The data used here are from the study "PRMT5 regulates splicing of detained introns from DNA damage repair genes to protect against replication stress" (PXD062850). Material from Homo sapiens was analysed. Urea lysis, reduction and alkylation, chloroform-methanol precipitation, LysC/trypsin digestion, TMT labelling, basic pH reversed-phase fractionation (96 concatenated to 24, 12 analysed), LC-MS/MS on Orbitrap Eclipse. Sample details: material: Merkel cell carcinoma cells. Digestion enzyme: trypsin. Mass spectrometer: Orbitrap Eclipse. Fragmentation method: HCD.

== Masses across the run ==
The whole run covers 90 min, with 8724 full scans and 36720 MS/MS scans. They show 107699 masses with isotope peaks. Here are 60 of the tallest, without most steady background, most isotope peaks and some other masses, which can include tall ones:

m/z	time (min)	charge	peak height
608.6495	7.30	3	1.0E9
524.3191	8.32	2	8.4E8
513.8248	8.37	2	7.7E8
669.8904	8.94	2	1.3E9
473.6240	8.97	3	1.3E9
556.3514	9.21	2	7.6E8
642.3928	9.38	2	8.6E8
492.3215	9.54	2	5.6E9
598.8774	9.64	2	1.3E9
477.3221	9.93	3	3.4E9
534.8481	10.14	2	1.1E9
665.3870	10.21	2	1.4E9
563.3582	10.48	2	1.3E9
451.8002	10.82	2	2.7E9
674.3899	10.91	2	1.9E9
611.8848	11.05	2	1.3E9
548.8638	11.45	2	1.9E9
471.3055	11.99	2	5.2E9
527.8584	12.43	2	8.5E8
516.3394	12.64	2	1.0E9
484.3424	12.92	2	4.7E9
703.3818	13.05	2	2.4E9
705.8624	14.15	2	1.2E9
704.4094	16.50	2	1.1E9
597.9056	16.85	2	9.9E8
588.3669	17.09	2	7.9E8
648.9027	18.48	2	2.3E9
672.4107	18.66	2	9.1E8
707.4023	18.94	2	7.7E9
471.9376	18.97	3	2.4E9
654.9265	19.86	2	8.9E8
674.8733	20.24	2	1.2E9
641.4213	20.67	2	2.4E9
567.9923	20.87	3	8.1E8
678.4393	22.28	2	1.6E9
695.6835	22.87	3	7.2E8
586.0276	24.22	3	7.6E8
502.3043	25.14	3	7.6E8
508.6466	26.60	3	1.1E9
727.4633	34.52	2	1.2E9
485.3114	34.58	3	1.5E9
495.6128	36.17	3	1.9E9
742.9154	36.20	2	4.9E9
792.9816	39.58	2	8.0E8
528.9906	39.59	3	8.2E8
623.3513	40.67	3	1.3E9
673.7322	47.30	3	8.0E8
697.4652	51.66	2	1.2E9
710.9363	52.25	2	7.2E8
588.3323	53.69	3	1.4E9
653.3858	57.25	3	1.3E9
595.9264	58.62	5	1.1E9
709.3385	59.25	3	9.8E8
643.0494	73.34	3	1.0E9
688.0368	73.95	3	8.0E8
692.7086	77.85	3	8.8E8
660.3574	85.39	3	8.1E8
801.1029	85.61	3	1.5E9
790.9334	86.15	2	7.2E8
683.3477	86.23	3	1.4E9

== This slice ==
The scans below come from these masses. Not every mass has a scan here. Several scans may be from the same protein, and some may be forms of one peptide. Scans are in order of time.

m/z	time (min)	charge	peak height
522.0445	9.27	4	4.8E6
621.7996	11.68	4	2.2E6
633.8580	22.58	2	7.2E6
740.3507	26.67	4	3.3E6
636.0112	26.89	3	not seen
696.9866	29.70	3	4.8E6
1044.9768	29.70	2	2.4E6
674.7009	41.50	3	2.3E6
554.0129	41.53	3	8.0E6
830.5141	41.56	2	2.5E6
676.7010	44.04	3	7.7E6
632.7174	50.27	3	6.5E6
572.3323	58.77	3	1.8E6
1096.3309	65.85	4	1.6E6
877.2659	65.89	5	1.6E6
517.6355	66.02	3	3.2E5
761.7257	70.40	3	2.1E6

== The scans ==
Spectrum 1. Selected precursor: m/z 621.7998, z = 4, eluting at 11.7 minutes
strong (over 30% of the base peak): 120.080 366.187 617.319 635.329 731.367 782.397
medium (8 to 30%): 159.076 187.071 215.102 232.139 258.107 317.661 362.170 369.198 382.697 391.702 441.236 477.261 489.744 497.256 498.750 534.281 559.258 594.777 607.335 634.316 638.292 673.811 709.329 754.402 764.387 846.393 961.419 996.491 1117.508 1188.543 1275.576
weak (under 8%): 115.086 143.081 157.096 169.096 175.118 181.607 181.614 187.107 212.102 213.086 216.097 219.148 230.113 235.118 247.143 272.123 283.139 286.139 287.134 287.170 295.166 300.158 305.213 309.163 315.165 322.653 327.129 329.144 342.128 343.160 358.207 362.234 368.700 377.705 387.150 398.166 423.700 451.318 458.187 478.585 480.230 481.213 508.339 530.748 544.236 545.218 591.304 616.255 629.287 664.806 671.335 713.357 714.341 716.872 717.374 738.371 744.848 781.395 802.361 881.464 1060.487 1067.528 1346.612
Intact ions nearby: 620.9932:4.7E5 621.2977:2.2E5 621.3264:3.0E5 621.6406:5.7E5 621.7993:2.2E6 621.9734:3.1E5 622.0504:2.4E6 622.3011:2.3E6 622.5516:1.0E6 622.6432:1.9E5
Assignments:
731.367  y6
782.397  b5
635.329  b4
120.080  imm(F)
617.319  b4-H2O
366.187  y6++
369.198  y3
961.419  y8
559.258  y10++
638.292  y12++
497.256  y4
1117.508  y10
594.777  y11++
846.393  y7
673.811  y13++
258.107  DAA internal
996.491  b7
232.139  y2
754.402  a5
317.661  y5++
215.102  VD internal
764.387  b5-H2O
477.261  b2
362.170  FVD internal
159.076  GT internal
634.316  y5
187.071  DA internal
709.329  y14++
607.335  a4
534.281  b3
1188.543  y11
1275.576  y12
212.102  AAS-H2O internal
235.118  PH internal
481.213  y8++
802.361  y16++
216.097  SAG internal
714.341  y6-NH3
286.139  VDA internal
219.148  FV-CO internal
881.464  b6
175.118  y1
423.700  y7++
329.144  DAAA internal
1060.487  y9
143.081  AA internal
387.150  GVDD internal
362.234  b1
287.134  ASAG internal
230.113  AAS internal
247.143  FV internal
343.160  AGVD internal
664.806  y13-H2O++
744.848  y15++
530.748  y9++
213.086  DP internal
272.123  GVD internal
157.096  GV internal
115.086  AA-CO internal
480.230  y4-NH3
315.165  SAGV internal
629.287  y12-H2O++
305.213  tag ion
1346.612  y13
187.107  VD-CO internal
1067.528  b8
Best hit: [TMTpro]-GDGTFVDAAASAGVDDPHQHGR
Reliability: near certain, 99%

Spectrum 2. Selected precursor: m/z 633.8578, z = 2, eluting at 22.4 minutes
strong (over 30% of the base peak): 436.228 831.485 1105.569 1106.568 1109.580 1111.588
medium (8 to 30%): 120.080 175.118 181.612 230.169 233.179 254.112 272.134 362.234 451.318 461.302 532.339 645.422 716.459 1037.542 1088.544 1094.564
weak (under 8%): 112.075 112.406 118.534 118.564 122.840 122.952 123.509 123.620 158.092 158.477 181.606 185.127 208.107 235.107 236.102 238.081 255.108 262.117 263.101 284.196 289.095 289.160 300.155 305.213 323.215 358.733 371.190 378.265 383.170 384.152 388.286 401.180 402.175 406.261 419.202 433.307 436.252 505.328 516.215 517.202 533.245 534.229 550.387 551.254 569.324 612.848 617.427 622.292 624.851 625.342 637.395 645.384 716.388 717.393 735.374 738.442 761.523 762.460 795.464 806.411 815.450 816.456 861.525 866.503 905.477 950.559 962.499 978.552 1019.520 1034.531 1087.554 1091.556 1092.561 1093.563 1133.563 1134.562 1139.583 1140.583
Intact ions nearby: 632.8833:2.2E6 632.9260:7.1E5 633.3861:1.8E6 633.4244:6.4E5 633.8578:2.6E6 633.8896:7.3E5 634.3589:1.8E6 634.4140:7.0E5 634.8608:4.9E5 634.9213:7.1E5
Assignments:
436.228  y3
831.485  b6
532.339  b3
175.118  y1
645.422  b4
461.302  b2
272.134  y2-NH3
362.234  b1
716.459  b5
120.080  imm(F)
305.213  tag ion
419.202  y3-NH3
433.307  a2
806.411  y7
551.254  y4
622.292  y5
289.160  y2
534.229  y4-NH3
624.851  p-H2O++
158.092  y1-NH3
735.374  y6
905.477  y8
625.342  p-NH3++
978.552  b7
617.427  a4
300.155  LAD internal
284.196  VAL internal
371.190  ALAD internal
950.559  a7
533.245  y4-H2O
Best hit: [TMTpro]-GVALADFNR
Reliability: near certain, 99%

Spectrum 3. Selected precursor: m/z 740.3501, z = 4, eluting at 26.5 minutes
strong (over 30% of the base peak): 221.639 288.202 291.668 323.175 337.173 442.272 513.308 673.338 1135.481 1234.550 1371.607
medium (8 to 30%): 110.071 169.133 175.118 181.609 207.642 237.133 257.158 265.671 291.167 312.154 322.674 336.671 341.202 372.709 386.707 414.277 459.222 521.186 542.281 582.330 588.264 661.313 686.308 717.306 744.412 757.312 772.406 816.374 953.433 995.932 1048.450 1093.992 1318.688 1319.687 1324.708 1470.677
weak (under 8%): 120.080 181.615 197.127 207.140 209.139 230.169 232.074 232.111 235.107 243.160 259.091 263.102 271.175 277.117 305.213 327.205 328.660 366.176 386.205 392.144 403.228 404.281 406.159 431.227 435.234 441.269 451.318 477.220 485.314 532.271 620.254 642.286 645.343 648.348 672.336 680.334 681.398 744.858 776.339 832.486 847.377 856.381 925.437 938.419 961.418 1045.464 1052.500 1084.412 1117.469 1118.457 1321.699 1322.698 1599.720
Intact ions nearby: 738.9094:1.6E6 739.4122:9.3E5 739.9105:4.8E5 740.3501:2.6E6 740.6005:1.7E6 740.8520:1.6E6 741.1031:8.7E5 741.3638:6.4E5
Assignments:
337.173  b3++
288.202  y2
1135.481  y10
442.272  b1
1234.550  y11
221.639  b1++
513.308  b2
1371.607  y12
673.338  b3
257.158  b2++
772.406  b4
312.154  PVD internal
169.133  VP-CO internal
717.306  PVDFEE internal
386.707  b4++
661.313  y5
1048.450  y9
110.071  imm(H)
1093.992  y19++
175.118  y1
237.133  VH internal
744.412  a4
686.308  y12++
542.281  b7++
521.186  DFEE internal
1470.677  y13
588.264  PVDFE internal
459.222  PVDF internal
414.277  a1
995.932  y17++
197.127  VP internal
645.343  a3
209.139  VH-CO internal
961.418  y8
776.339  y6
235.107  DF-CO internal
263.102  DF internal
392.144  DFE internal
938.419  y16++
847.377  y7
305.213  tag ion
403.228  y3
680.334  b9++
259.091  EE internal
1599.720  y14
406.159  FEE internal
744.858  b10++
532.271  y4
1045.464  y18++
485.314  a2
1118.457  y10-NH3
271.175  y2-NH3
277.117  FE internal
366.176  EVH internal
386.205  y3-NH3
120.080  imm(F)
1117.469  y10-H2O
232.074  AC[Carbamidomethyl] internal
435.234  b5++
Best hit: [TMTpro]-HAC[Carbamidomethyl]VPVDFEEVHVSSNADEEDIR
Reliability: near certain, 99%

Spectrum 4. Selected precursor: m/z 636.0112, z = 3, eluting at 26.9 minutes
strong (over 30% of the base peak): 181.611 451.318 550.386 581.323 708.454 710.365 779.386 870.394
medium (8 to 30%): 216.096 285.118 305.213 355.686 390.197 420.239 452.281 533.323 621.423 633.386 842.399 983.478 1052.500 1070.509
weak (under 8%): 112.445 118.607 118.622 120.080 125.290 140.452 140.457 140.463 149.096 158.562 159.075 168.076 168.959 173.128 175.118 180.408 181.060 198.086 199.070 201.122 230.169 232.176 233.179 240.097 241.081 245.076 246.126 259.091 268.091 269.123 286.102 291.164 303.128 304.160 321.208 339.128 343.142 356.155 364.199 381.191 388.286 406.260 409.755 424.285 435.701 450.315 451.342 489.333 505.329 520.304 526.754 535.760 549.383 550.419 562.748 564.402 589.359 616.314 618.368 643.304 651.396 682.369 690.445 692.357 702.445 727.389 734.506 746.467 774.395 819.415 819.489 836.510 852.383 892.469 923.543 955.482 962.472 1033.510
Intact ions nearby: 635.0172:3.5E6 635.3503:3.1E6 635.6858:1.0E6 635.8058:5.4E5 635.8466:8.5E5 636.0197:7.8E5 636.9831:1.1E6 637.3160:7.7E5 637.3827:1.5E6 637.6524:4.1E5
Assignments:
451.318  y1
870.394  b4
550.386  y2
710.365  b3
581.323  b2
708.454  y4
621.423  y3
983.478  b5
452.281  b1
842.399  a4
285.118  SQS-H2O internal
305.213  tag ion
216.096  SQ internal
1052.500  b6-H2O
1070.509  b6
923.543  y6
198.086  SQ-H2O internal
955.482  a5
409.755  y5-H2O++
201.122  IS internal
852.383  b4-H2O
303.128  SQS internal
836.510  y5
682.369  a3
819.489  y5-NH3
692.357  b3-H2O
120.080  imm(F)
241.081  EE-H2O internal
690.445  y4-H2O
173.128  IS-CO internal
159.075  SA internal
259.091  EE internal
424.285  a1
Best hit: [TMTpro]-FEEC[Carbamidomethyl]ISQSAVK[TMTpro]
Reliability: near certain, 99%

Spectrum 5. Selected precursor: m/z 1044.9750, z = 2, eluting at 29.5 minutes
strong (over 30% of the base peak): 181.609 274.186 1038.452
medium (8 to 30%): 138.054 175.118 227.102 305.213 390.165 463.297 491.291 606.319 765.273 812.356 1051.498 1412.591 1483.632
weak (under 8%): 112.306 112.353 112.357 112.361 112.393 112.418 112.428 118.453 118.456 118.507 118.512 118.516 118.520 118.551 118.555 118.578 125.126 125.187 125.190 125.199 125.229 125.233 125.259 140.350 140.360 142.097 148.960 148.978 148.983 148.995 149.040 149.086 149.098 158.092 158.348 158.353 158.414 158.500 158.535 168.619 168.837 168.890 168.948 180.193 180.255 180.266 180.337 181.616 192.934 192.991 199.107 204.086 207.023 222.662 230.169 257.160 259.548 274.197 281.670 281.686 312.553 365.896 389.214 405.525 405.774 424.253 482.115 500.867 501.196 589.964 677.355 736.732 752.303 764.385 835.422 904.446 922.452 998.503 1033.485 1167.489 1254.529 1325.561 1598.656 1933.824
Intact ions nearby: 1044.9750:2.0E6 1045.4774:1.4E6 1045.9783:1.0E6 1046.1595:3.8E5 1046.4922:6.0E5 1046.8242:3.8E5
Assignments:
274.186  y2
1038.452  y8
606.319  b2
175.118  y1
1483.632  y13
812.356  y6
305.213  tag ion
1051.498  b7
227.102  EP internal
463.297  a1
491.291  b1
765.273  PEYMED internal
390.165  PEY internal
1412.591  y12
835.422  b5
764.385  b4
1033.485  b7-H2O
257.160  y2-NH3
1254.529  y10
389.214  y3
1325.561  y11
677.355  b3
158.092  y1-NH3
922.452  b6
1598.656  y14
904.446  b6-H2O
199.107  EP-CO internal
1167.489  y9
Best hit: [TMTpro]-WDASASEPEYMEDVR
Reliability: near certain, 99%

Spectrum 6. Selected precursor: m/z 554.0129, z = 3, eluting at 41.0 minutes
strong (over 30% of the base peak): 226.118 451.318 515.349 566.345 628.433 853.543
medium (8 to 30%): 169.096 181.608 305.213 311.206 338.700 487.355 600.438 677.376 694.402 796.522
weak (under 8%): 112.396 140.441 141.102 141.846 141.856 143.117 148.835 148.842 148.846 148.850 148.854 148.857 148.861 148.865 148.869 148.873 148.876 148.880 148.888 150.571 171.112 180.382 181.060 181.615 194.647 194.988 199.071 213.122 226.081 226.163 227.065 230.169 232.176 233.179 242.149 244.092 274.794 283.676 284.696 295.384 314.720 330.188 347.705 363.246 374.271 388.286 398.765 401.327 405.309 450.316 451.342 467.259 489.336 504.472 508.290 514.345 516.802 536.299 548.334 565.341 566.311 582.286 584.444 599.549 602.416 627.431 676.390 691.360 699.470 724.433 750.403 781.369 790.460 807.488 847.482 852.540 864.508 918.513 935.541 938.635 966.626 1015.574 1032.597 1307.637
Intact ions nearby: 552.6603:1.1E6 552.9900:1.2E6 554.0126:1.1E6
Assignments:
628.433  b3
515.349  b2
566.345  y2
853.543  b6
451.318  y1
226.118  PAG internal
694.402  y3
338.700  y3-H2O++
677.376  y3-NH3
600.438  a3
305.213  tag ion
169.096  PA internal
487.355  a2
796.522  b5
143.117  GI-CO internal
864.508  y5
141.102  PA-CO internal
516.802  y7++
676.390  y3-H2O
226.163  y1++
935.541  y6
283.676  y2++
242.149  IQ internal
966.626  b7
347.705  y3++
1032.597  y7
807.488  y4
244.092  QD internal
171.112  GI internal
938.635  a7
467.259  PAGIQ internal
374.271  a1
847.482  y5-NH3
582.286  PAGIQD internal
918.513  y6-NH3
1015.574  y7-NH3
548.334  p-NH3+++
790.460  y4-NH3
508.290  y7-NH3++
Best hit: [TMTpro]-PLLPAGIQDK[TMTpro]
Reliability: near certain, 99%

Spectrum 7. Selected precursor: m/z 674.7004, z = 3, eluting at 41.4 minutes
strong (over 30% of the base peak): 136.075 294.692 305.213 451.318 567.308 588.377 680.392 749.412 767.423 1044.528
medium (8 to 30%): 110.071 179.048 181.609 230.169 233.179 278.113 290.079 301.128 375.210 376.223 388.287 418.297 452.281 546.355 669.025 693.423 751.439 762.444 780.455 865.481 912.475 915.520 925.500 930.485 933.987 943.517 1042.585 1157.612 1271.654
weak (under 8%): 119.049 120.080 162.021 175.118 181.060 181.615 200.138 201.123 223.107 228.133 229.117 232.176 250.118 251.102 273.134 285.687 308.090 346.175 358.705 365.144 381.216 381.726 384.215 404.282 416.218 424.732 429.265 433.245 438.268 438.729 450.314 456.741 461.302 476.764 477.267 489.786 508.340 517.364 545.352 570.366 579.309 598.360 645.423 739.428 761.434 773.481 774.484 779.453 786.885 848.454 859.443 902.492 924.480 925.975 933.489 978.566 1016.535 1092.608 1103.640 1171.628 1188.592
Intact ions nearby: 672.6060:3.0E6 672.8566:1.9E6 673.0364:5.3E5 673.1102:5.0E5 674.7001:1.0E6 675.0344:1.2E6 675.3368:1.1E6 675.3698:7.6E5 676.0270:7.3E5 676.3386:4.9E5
Assignments:
451.318  y1
136.075  imm(Y)
588.377  y2
767.423  b4
294.692  y2++
567.308  b2
1044.528  b6
749.412  b4-H2O
680.392  b3
305.213  tag ion
930.485  b5
110.071  imm(H)
751.439  y3
865.481  y4
278.113  YN internal
1271.654  b8
452.281  b1
912.475  b5-H2O
1157.612  b7
376.223  y3++
669.025  p-NH3+++
301.128  YH internal
902.492  a5
120.080  imm(F)
229.117  DL internal
228.133  NL internal
1016.535  a6
223.107  SY-CO internal
365.144  SYN internal
848.454  y4-NH3
978.566  y5
250.118  YN-CO internal
433.245  y4++
1092.608  y6
200.138  NL-CO internal
251.102  SY internal
739.428  a4
201.123  LS internal
273.134  YH-CO internal
570.366  y2-H2O
424.732  y4-NH3++
489.786  y5++
Best hit: [TMTpro]-FDLSYNLNYHK[TMTpro]
Reliability: near certain, 99%

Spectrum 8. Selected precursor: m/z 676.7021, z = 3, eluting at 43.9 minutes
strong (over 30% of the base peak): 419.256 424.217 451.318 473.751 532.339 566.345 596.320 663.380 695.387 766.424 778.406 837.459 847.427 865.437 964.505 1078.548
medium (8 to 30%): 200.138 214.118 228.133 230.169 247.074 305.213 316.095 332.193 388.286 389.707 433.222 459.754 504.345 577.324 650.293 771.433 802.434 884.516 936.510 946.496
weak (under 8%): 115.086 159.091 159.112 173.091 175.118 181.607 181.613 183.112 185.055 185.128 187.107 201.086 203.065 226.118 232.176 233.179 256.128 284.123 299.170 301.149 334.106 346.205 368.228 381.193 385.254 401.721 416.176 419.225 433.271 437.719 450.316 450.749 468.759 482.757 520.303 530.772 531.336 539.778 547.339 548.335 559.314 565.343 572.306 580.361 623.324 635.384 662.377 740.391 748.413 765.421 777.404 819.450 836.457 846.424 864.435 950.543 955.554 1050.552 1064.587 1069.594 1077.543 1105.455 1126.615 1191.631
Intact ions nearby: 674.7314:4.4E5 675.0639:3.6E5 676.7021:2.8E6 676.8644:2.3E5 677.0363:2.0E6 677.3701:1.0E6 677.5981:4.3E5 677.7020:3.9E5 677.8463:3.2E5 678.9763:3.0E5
Assignments:
532.339  b2
865.437  b5
847.427  b5-H2O
766.424  y4
451.318  y1
778.406  b4
1078.548  b7
566.345  y2
695.387  y3
663.380  b3
837.459  y5
964.505  b6
419.256  b1
305.213  tag ion
200.138  NL-CO internal
228.133  NL internal
946.496  b6-H2O
214.118  VN internal
316.095  MDS-H2O internal
247.074  MD internal
504.345  a2
936.510  a6
301.149  SVN internal
185.128  LA internal
299.170  NLA internal
159.112  SV-CO internal
173.091  AE-CO internal
187.107  SV internal
201.086  AE internal
1050.552  a7
950.543  y6
203.065  DS internal
1191.631  b8
1064.587  y7
185.055  DS-H2O internal
416.176  DSVN internal
748.413  y4-H2O
819.450  y5-H2O
635.384  a3
334.106  MDS internal
548.335  y2-H2O
Best hit: [TMTpro]-NIMDSVNLAAEDK[TMTpro]
Reliability: near certain, 99%
Probable second peptide in the scan: [TMTpro]-GASGPQVGNALGSLEPLR (3+, m/z 676.38): y1 175.118, y3 385.254, b2 433.271, b3 520.303, b4 577.324, y7 771.433, b6 802.434, y8 884.516, y9 955.554, y10 1069.594, y11 1126.615

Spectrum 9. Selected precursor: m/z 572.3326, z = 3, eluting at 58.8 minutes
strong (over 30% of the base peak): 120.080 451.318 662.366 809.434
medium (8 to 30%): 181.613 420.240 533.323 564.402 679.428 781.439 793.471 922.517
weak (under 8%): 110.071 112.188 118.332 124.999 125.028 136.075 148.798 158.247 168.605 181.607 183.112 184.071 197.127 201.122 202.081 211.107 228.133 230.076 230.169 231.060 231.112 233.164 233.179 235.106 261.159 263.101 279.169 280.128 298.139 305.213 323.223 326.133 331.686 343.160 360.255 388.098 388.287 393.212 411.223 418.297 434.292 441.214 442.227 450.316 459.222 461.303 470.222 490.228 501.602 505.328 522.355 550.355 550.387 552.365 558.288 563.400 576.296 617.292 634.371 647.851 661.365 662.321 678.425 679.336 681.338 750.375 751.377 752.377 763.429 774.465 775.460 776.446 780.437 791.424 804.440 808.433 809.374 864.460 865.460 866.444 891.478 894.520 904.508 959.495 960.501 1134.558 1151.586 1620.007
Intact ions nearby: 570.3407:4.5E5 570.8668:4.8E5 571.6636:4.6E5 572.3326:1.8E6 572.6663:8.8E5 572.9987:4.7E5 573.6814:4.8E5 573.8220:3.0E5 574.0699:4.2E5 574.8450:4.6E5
Assignments:
451.318  y1
662.366  b3
809.434  b4
120.080  imm(F)
564.402  y2
533.323  b2
420.240  b1
793.471  y4
679.428  y3
781.439  a4
922.517  b5
305.213  tag ion
1151.586  b7
230.076  ND internal
343.160  LND internal
634.371  a3
776.446  y4-NH3
228.133  LN internal
233.164  FL-CO internal
791.424  b4-H2O
261.159  FL internal
202.081  ND-CO internal
505.328  a2
775.460  y4-H2O
490.228  FLND internal
894.520  a5
1134.558  b7-NH3
434.292  y1-NH3
904.508  b5-H2O
Best hit: [TMTpro]-DIEFLNDIK[TMTpro]
Reliability: near certain, 99%

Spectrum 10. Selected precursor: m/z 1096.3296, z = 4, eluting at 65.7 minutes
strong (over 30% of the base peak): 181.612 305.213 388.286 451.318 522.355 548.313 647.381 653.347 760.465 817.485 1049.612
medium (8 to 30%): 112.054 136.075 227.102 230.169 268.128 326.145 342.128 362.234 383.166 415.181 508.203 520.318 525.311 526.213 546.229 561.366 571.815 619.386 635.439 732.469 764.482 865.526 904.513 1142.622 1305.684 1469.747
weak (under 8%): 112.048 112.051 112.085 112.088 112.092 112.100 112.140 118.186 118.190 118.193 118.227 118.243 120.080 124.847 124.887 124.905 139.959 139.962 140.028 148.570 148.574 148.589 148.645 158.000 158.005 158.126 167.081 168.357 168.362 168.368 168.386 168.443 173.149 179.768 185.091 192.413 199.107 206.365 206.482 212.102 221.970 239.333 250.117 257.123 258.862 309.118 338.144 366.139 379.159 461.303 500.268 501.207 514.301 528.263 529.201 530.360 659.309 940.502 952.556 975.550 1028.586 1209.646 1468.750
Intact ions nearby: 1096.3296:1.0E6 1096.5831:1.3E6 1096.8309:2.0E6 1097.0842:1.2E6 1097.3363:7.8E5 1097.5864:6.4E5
Assignments:
760.465  b4
647.381  b3
522.355  y2
451.318  y1
1049.612  y7
817.485  b5
305.213  tag ion
548.313  b2
342.128  PED internal
635.439  y3
362.234  b1
619.386  a3
520.318  a2
415.181  PSTE internal
326.145  PNN internal
525.311  y7++
1142.622  b8
1305.684  b9
561.366  QK[TMTpro] internal
383.166  GPNN internal
136.075  imm(Y)
732.469  a4
865.526  y5
227.102  PE internal
764.482  y4
1469.747  b10 13C
167.081  PS-H2O internal
1028.586  b7
1468.750  b10
199.107  PE-CO internal
185.091  PS internal
528.263  PSTEL internal
952.556  y6
257.123  QQ internal
212.102  PN internal
530.360  K[TMTpro]P internal
120.080  imm(F)
Best hit: [TMTpro]-GWVLGPNNYYSFASQQQK[TMTpro]PEDTTIPSTELAK[TMTpro]
Reliability: near certain, 99%

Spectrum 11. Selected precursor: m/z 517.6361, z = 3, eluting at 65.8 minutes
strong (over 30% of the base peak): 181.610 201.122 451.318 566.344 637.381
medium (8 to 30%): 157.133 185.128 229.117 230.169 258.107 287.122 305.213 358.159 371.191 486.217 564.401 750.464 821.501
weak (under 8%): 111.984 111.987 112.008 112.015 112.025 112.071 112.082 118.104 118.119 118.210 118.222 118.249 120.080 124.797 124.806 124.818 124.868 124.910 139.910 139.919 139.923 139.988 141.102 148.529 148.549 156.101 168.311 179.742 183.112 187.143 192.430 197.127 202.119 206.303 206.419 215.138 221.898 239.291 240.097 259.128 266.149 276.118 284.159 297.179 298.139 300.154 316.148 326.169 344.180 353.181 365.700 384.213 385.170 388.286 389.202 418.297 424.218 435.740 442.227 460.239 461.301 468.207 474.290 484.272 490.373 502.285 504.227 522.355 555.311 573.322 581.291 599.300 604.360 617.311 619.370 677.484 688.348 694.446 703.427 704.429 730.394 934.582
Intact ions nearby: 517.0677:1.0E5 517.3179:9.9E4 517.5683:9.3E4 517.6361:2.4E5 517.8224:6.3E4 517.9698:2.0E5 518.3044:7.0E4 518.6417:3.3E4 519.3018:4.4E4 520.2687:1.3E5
Assignments:
201.122  a2
451.318  y1
566.344  y2
637.381  y3
229.117  b2
821.501  y5
750.464  y4
258.107  SST-H2O internal
371.191  ALAD internal
486.217  b5-H2O
157.133  IA-CO internal
305.213  tag ion
185.128  IA internal
617.311  b6
389.202  ISST internal
599.300  b6-H2O
276.118  SST internal
316.148  b3
730.394  b7
215.138  TL internal
934.582  y6
298.139  b3-H2O
619.370  y3-H2O
300.154  LAD internal
187.143  TL-CO internal
504.227  b5
197.127  TL-H2O internal
385.170  b4-H2O
Best hit: DISSTLIALADK[TMTpro]
Reliability: near certain, 99%

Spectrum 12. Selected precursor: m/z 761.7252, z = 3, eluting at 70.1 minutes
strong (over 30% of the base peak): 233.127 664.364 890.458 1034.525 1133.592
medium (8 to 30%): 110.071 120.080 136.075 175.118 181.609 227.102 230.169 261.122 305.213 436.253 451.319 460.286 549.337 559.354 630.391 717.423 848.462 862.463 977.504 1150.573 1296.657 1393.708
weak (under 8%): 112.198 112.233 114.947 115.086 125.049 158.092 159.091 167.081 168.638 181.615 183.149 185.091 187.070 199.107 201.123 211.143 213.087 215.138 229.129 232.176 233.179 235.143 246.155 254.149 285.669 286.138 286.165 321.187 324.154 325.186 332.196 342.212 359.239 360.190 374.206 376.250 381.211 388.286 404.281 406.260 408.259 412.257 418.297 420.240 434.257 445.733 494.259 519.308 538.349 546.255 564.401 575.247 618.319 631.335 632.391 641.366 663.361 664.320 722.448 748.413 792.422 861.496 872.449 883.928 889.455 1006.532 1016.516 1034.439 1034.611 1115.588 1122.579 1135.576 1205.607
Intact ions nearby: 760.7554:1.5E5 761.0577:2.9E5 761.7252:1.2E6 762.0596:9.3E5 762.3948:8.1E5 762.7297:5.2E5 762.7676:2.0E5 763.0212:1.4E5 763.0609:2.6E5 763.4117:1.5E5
Assignments:
664.364  b3
1034.525  y10
890.458  b5
233.127  PY-CO internal
1133.592  y11
261.122  PY internal
717.423  y7
848.462  y8
436.253  b1
1393.708  y13
549.337  b2
977.504  y9
175.118  y1
630.391  y6
227.102  PE internal
1296.657  y12
136.075  imm(Y)
559.354  y5
862.463  a5
460.286  y4
1150.573  b7
305.213  tag ion
199.107  PE-CO internal
360.190  PYV internal
1016.516  y10-H2O
408.259  a1
324.154  PEP internal
1122.579  a7
359.239  y3
246.155  y2
286.138  VGE internal
546.255  PYVGE internal
201.123  VT internal
158.092  y1-NH3
342.212  y3-NH3
229.129  y2-NH3
185.091  DP-CO internal
187.070  GE internal
1115.588  y11-H2O
872.449  b5-H2O
213.087  DP internal
215.138  TL internal
Best hit: [TMTpro]-MLDPEPYVGEMSAVTLAR
Reliability: near certain, 99%

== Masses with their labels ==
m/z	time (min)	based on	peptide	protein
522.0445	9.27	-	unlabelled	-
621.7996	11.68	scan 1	[TMTpro]-GDGTFVDAAASAGVDDPHQHGR	CRTAC1
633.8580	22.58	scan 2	[TMTpro]-GVALADFNR	CRTAC1
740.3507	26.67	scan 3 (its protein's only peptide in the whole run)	[TMTpro]-HAC[Carbamidomethyl]VPVDFEEVHVSSNADEEDIR	IDH3G (rests on one peptide)
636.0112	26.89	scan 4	[TMTpro]-FEEC[Carbamidomethyl]ISQSAVK[TMTpro]	MFN1 (or a close relative)
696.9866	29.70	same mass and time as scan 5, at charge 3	[TMTpro]-WDASASEPEYMEDVR	MFN1
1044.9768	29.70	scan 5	[TMTpro]-WDASASEPEYMEDVR	MFN1
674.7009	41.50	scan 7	[TMTpro]-FDLSYNLNYHK[TMTpro]	MFN1
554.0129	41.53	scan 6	[TMTpro]-PLLPAGIQDK[TMTpro]	MFN1
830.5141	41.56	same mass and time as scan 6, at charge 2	[TMTpro]-PLLPAGIQDK[TMTpro]	MFN1
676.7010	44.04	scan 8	[TMTpro]-NIMDSVNLAAEDK[TMTpro]	MFN1
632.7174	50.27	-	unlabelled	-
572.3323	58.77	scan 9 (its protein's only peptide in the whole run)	[TMTpro]-DIEFLNDIK[TMTpro]	PUS10 (rests on one peptide)
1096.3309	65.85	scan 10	[TMTpro]-GWVLGPNNYYSFASQQQK[TMTpro]PEDTTIPSTELAK[TMTpro]	PSMD8
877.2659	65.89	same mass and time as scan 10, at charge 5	[TMTpro]-GWVLGPNNYYSFASQQQK[TMTpro]PEDTTIPSTELAK[TMTpro]	PSMD8
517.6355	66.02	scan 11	DISSTLIALADK[TMTpro]	MTA1
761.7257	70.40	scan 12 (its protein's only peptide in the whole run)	[TMTpro]-MLDPEPYVGEMSAVTLAR	CAND2 (rests on one peptide)

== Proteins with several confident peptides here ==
- Scans 1 and 2: 2 peptides of Cartilage acidic protein 1 (CRTAC1, Q9NQ79). These scans cover residues 272-302 of its 661 residues.
- Scans 4, 5, 6, 7 and 8: 5 peptides of Mitofusin-1 (MFN1, Q8IWA4). These scans cover residues 239-253, 324-334, 353-365, 482-491 and 501-511 of its 741 residues. 1 of the peptides could also come from a close relative.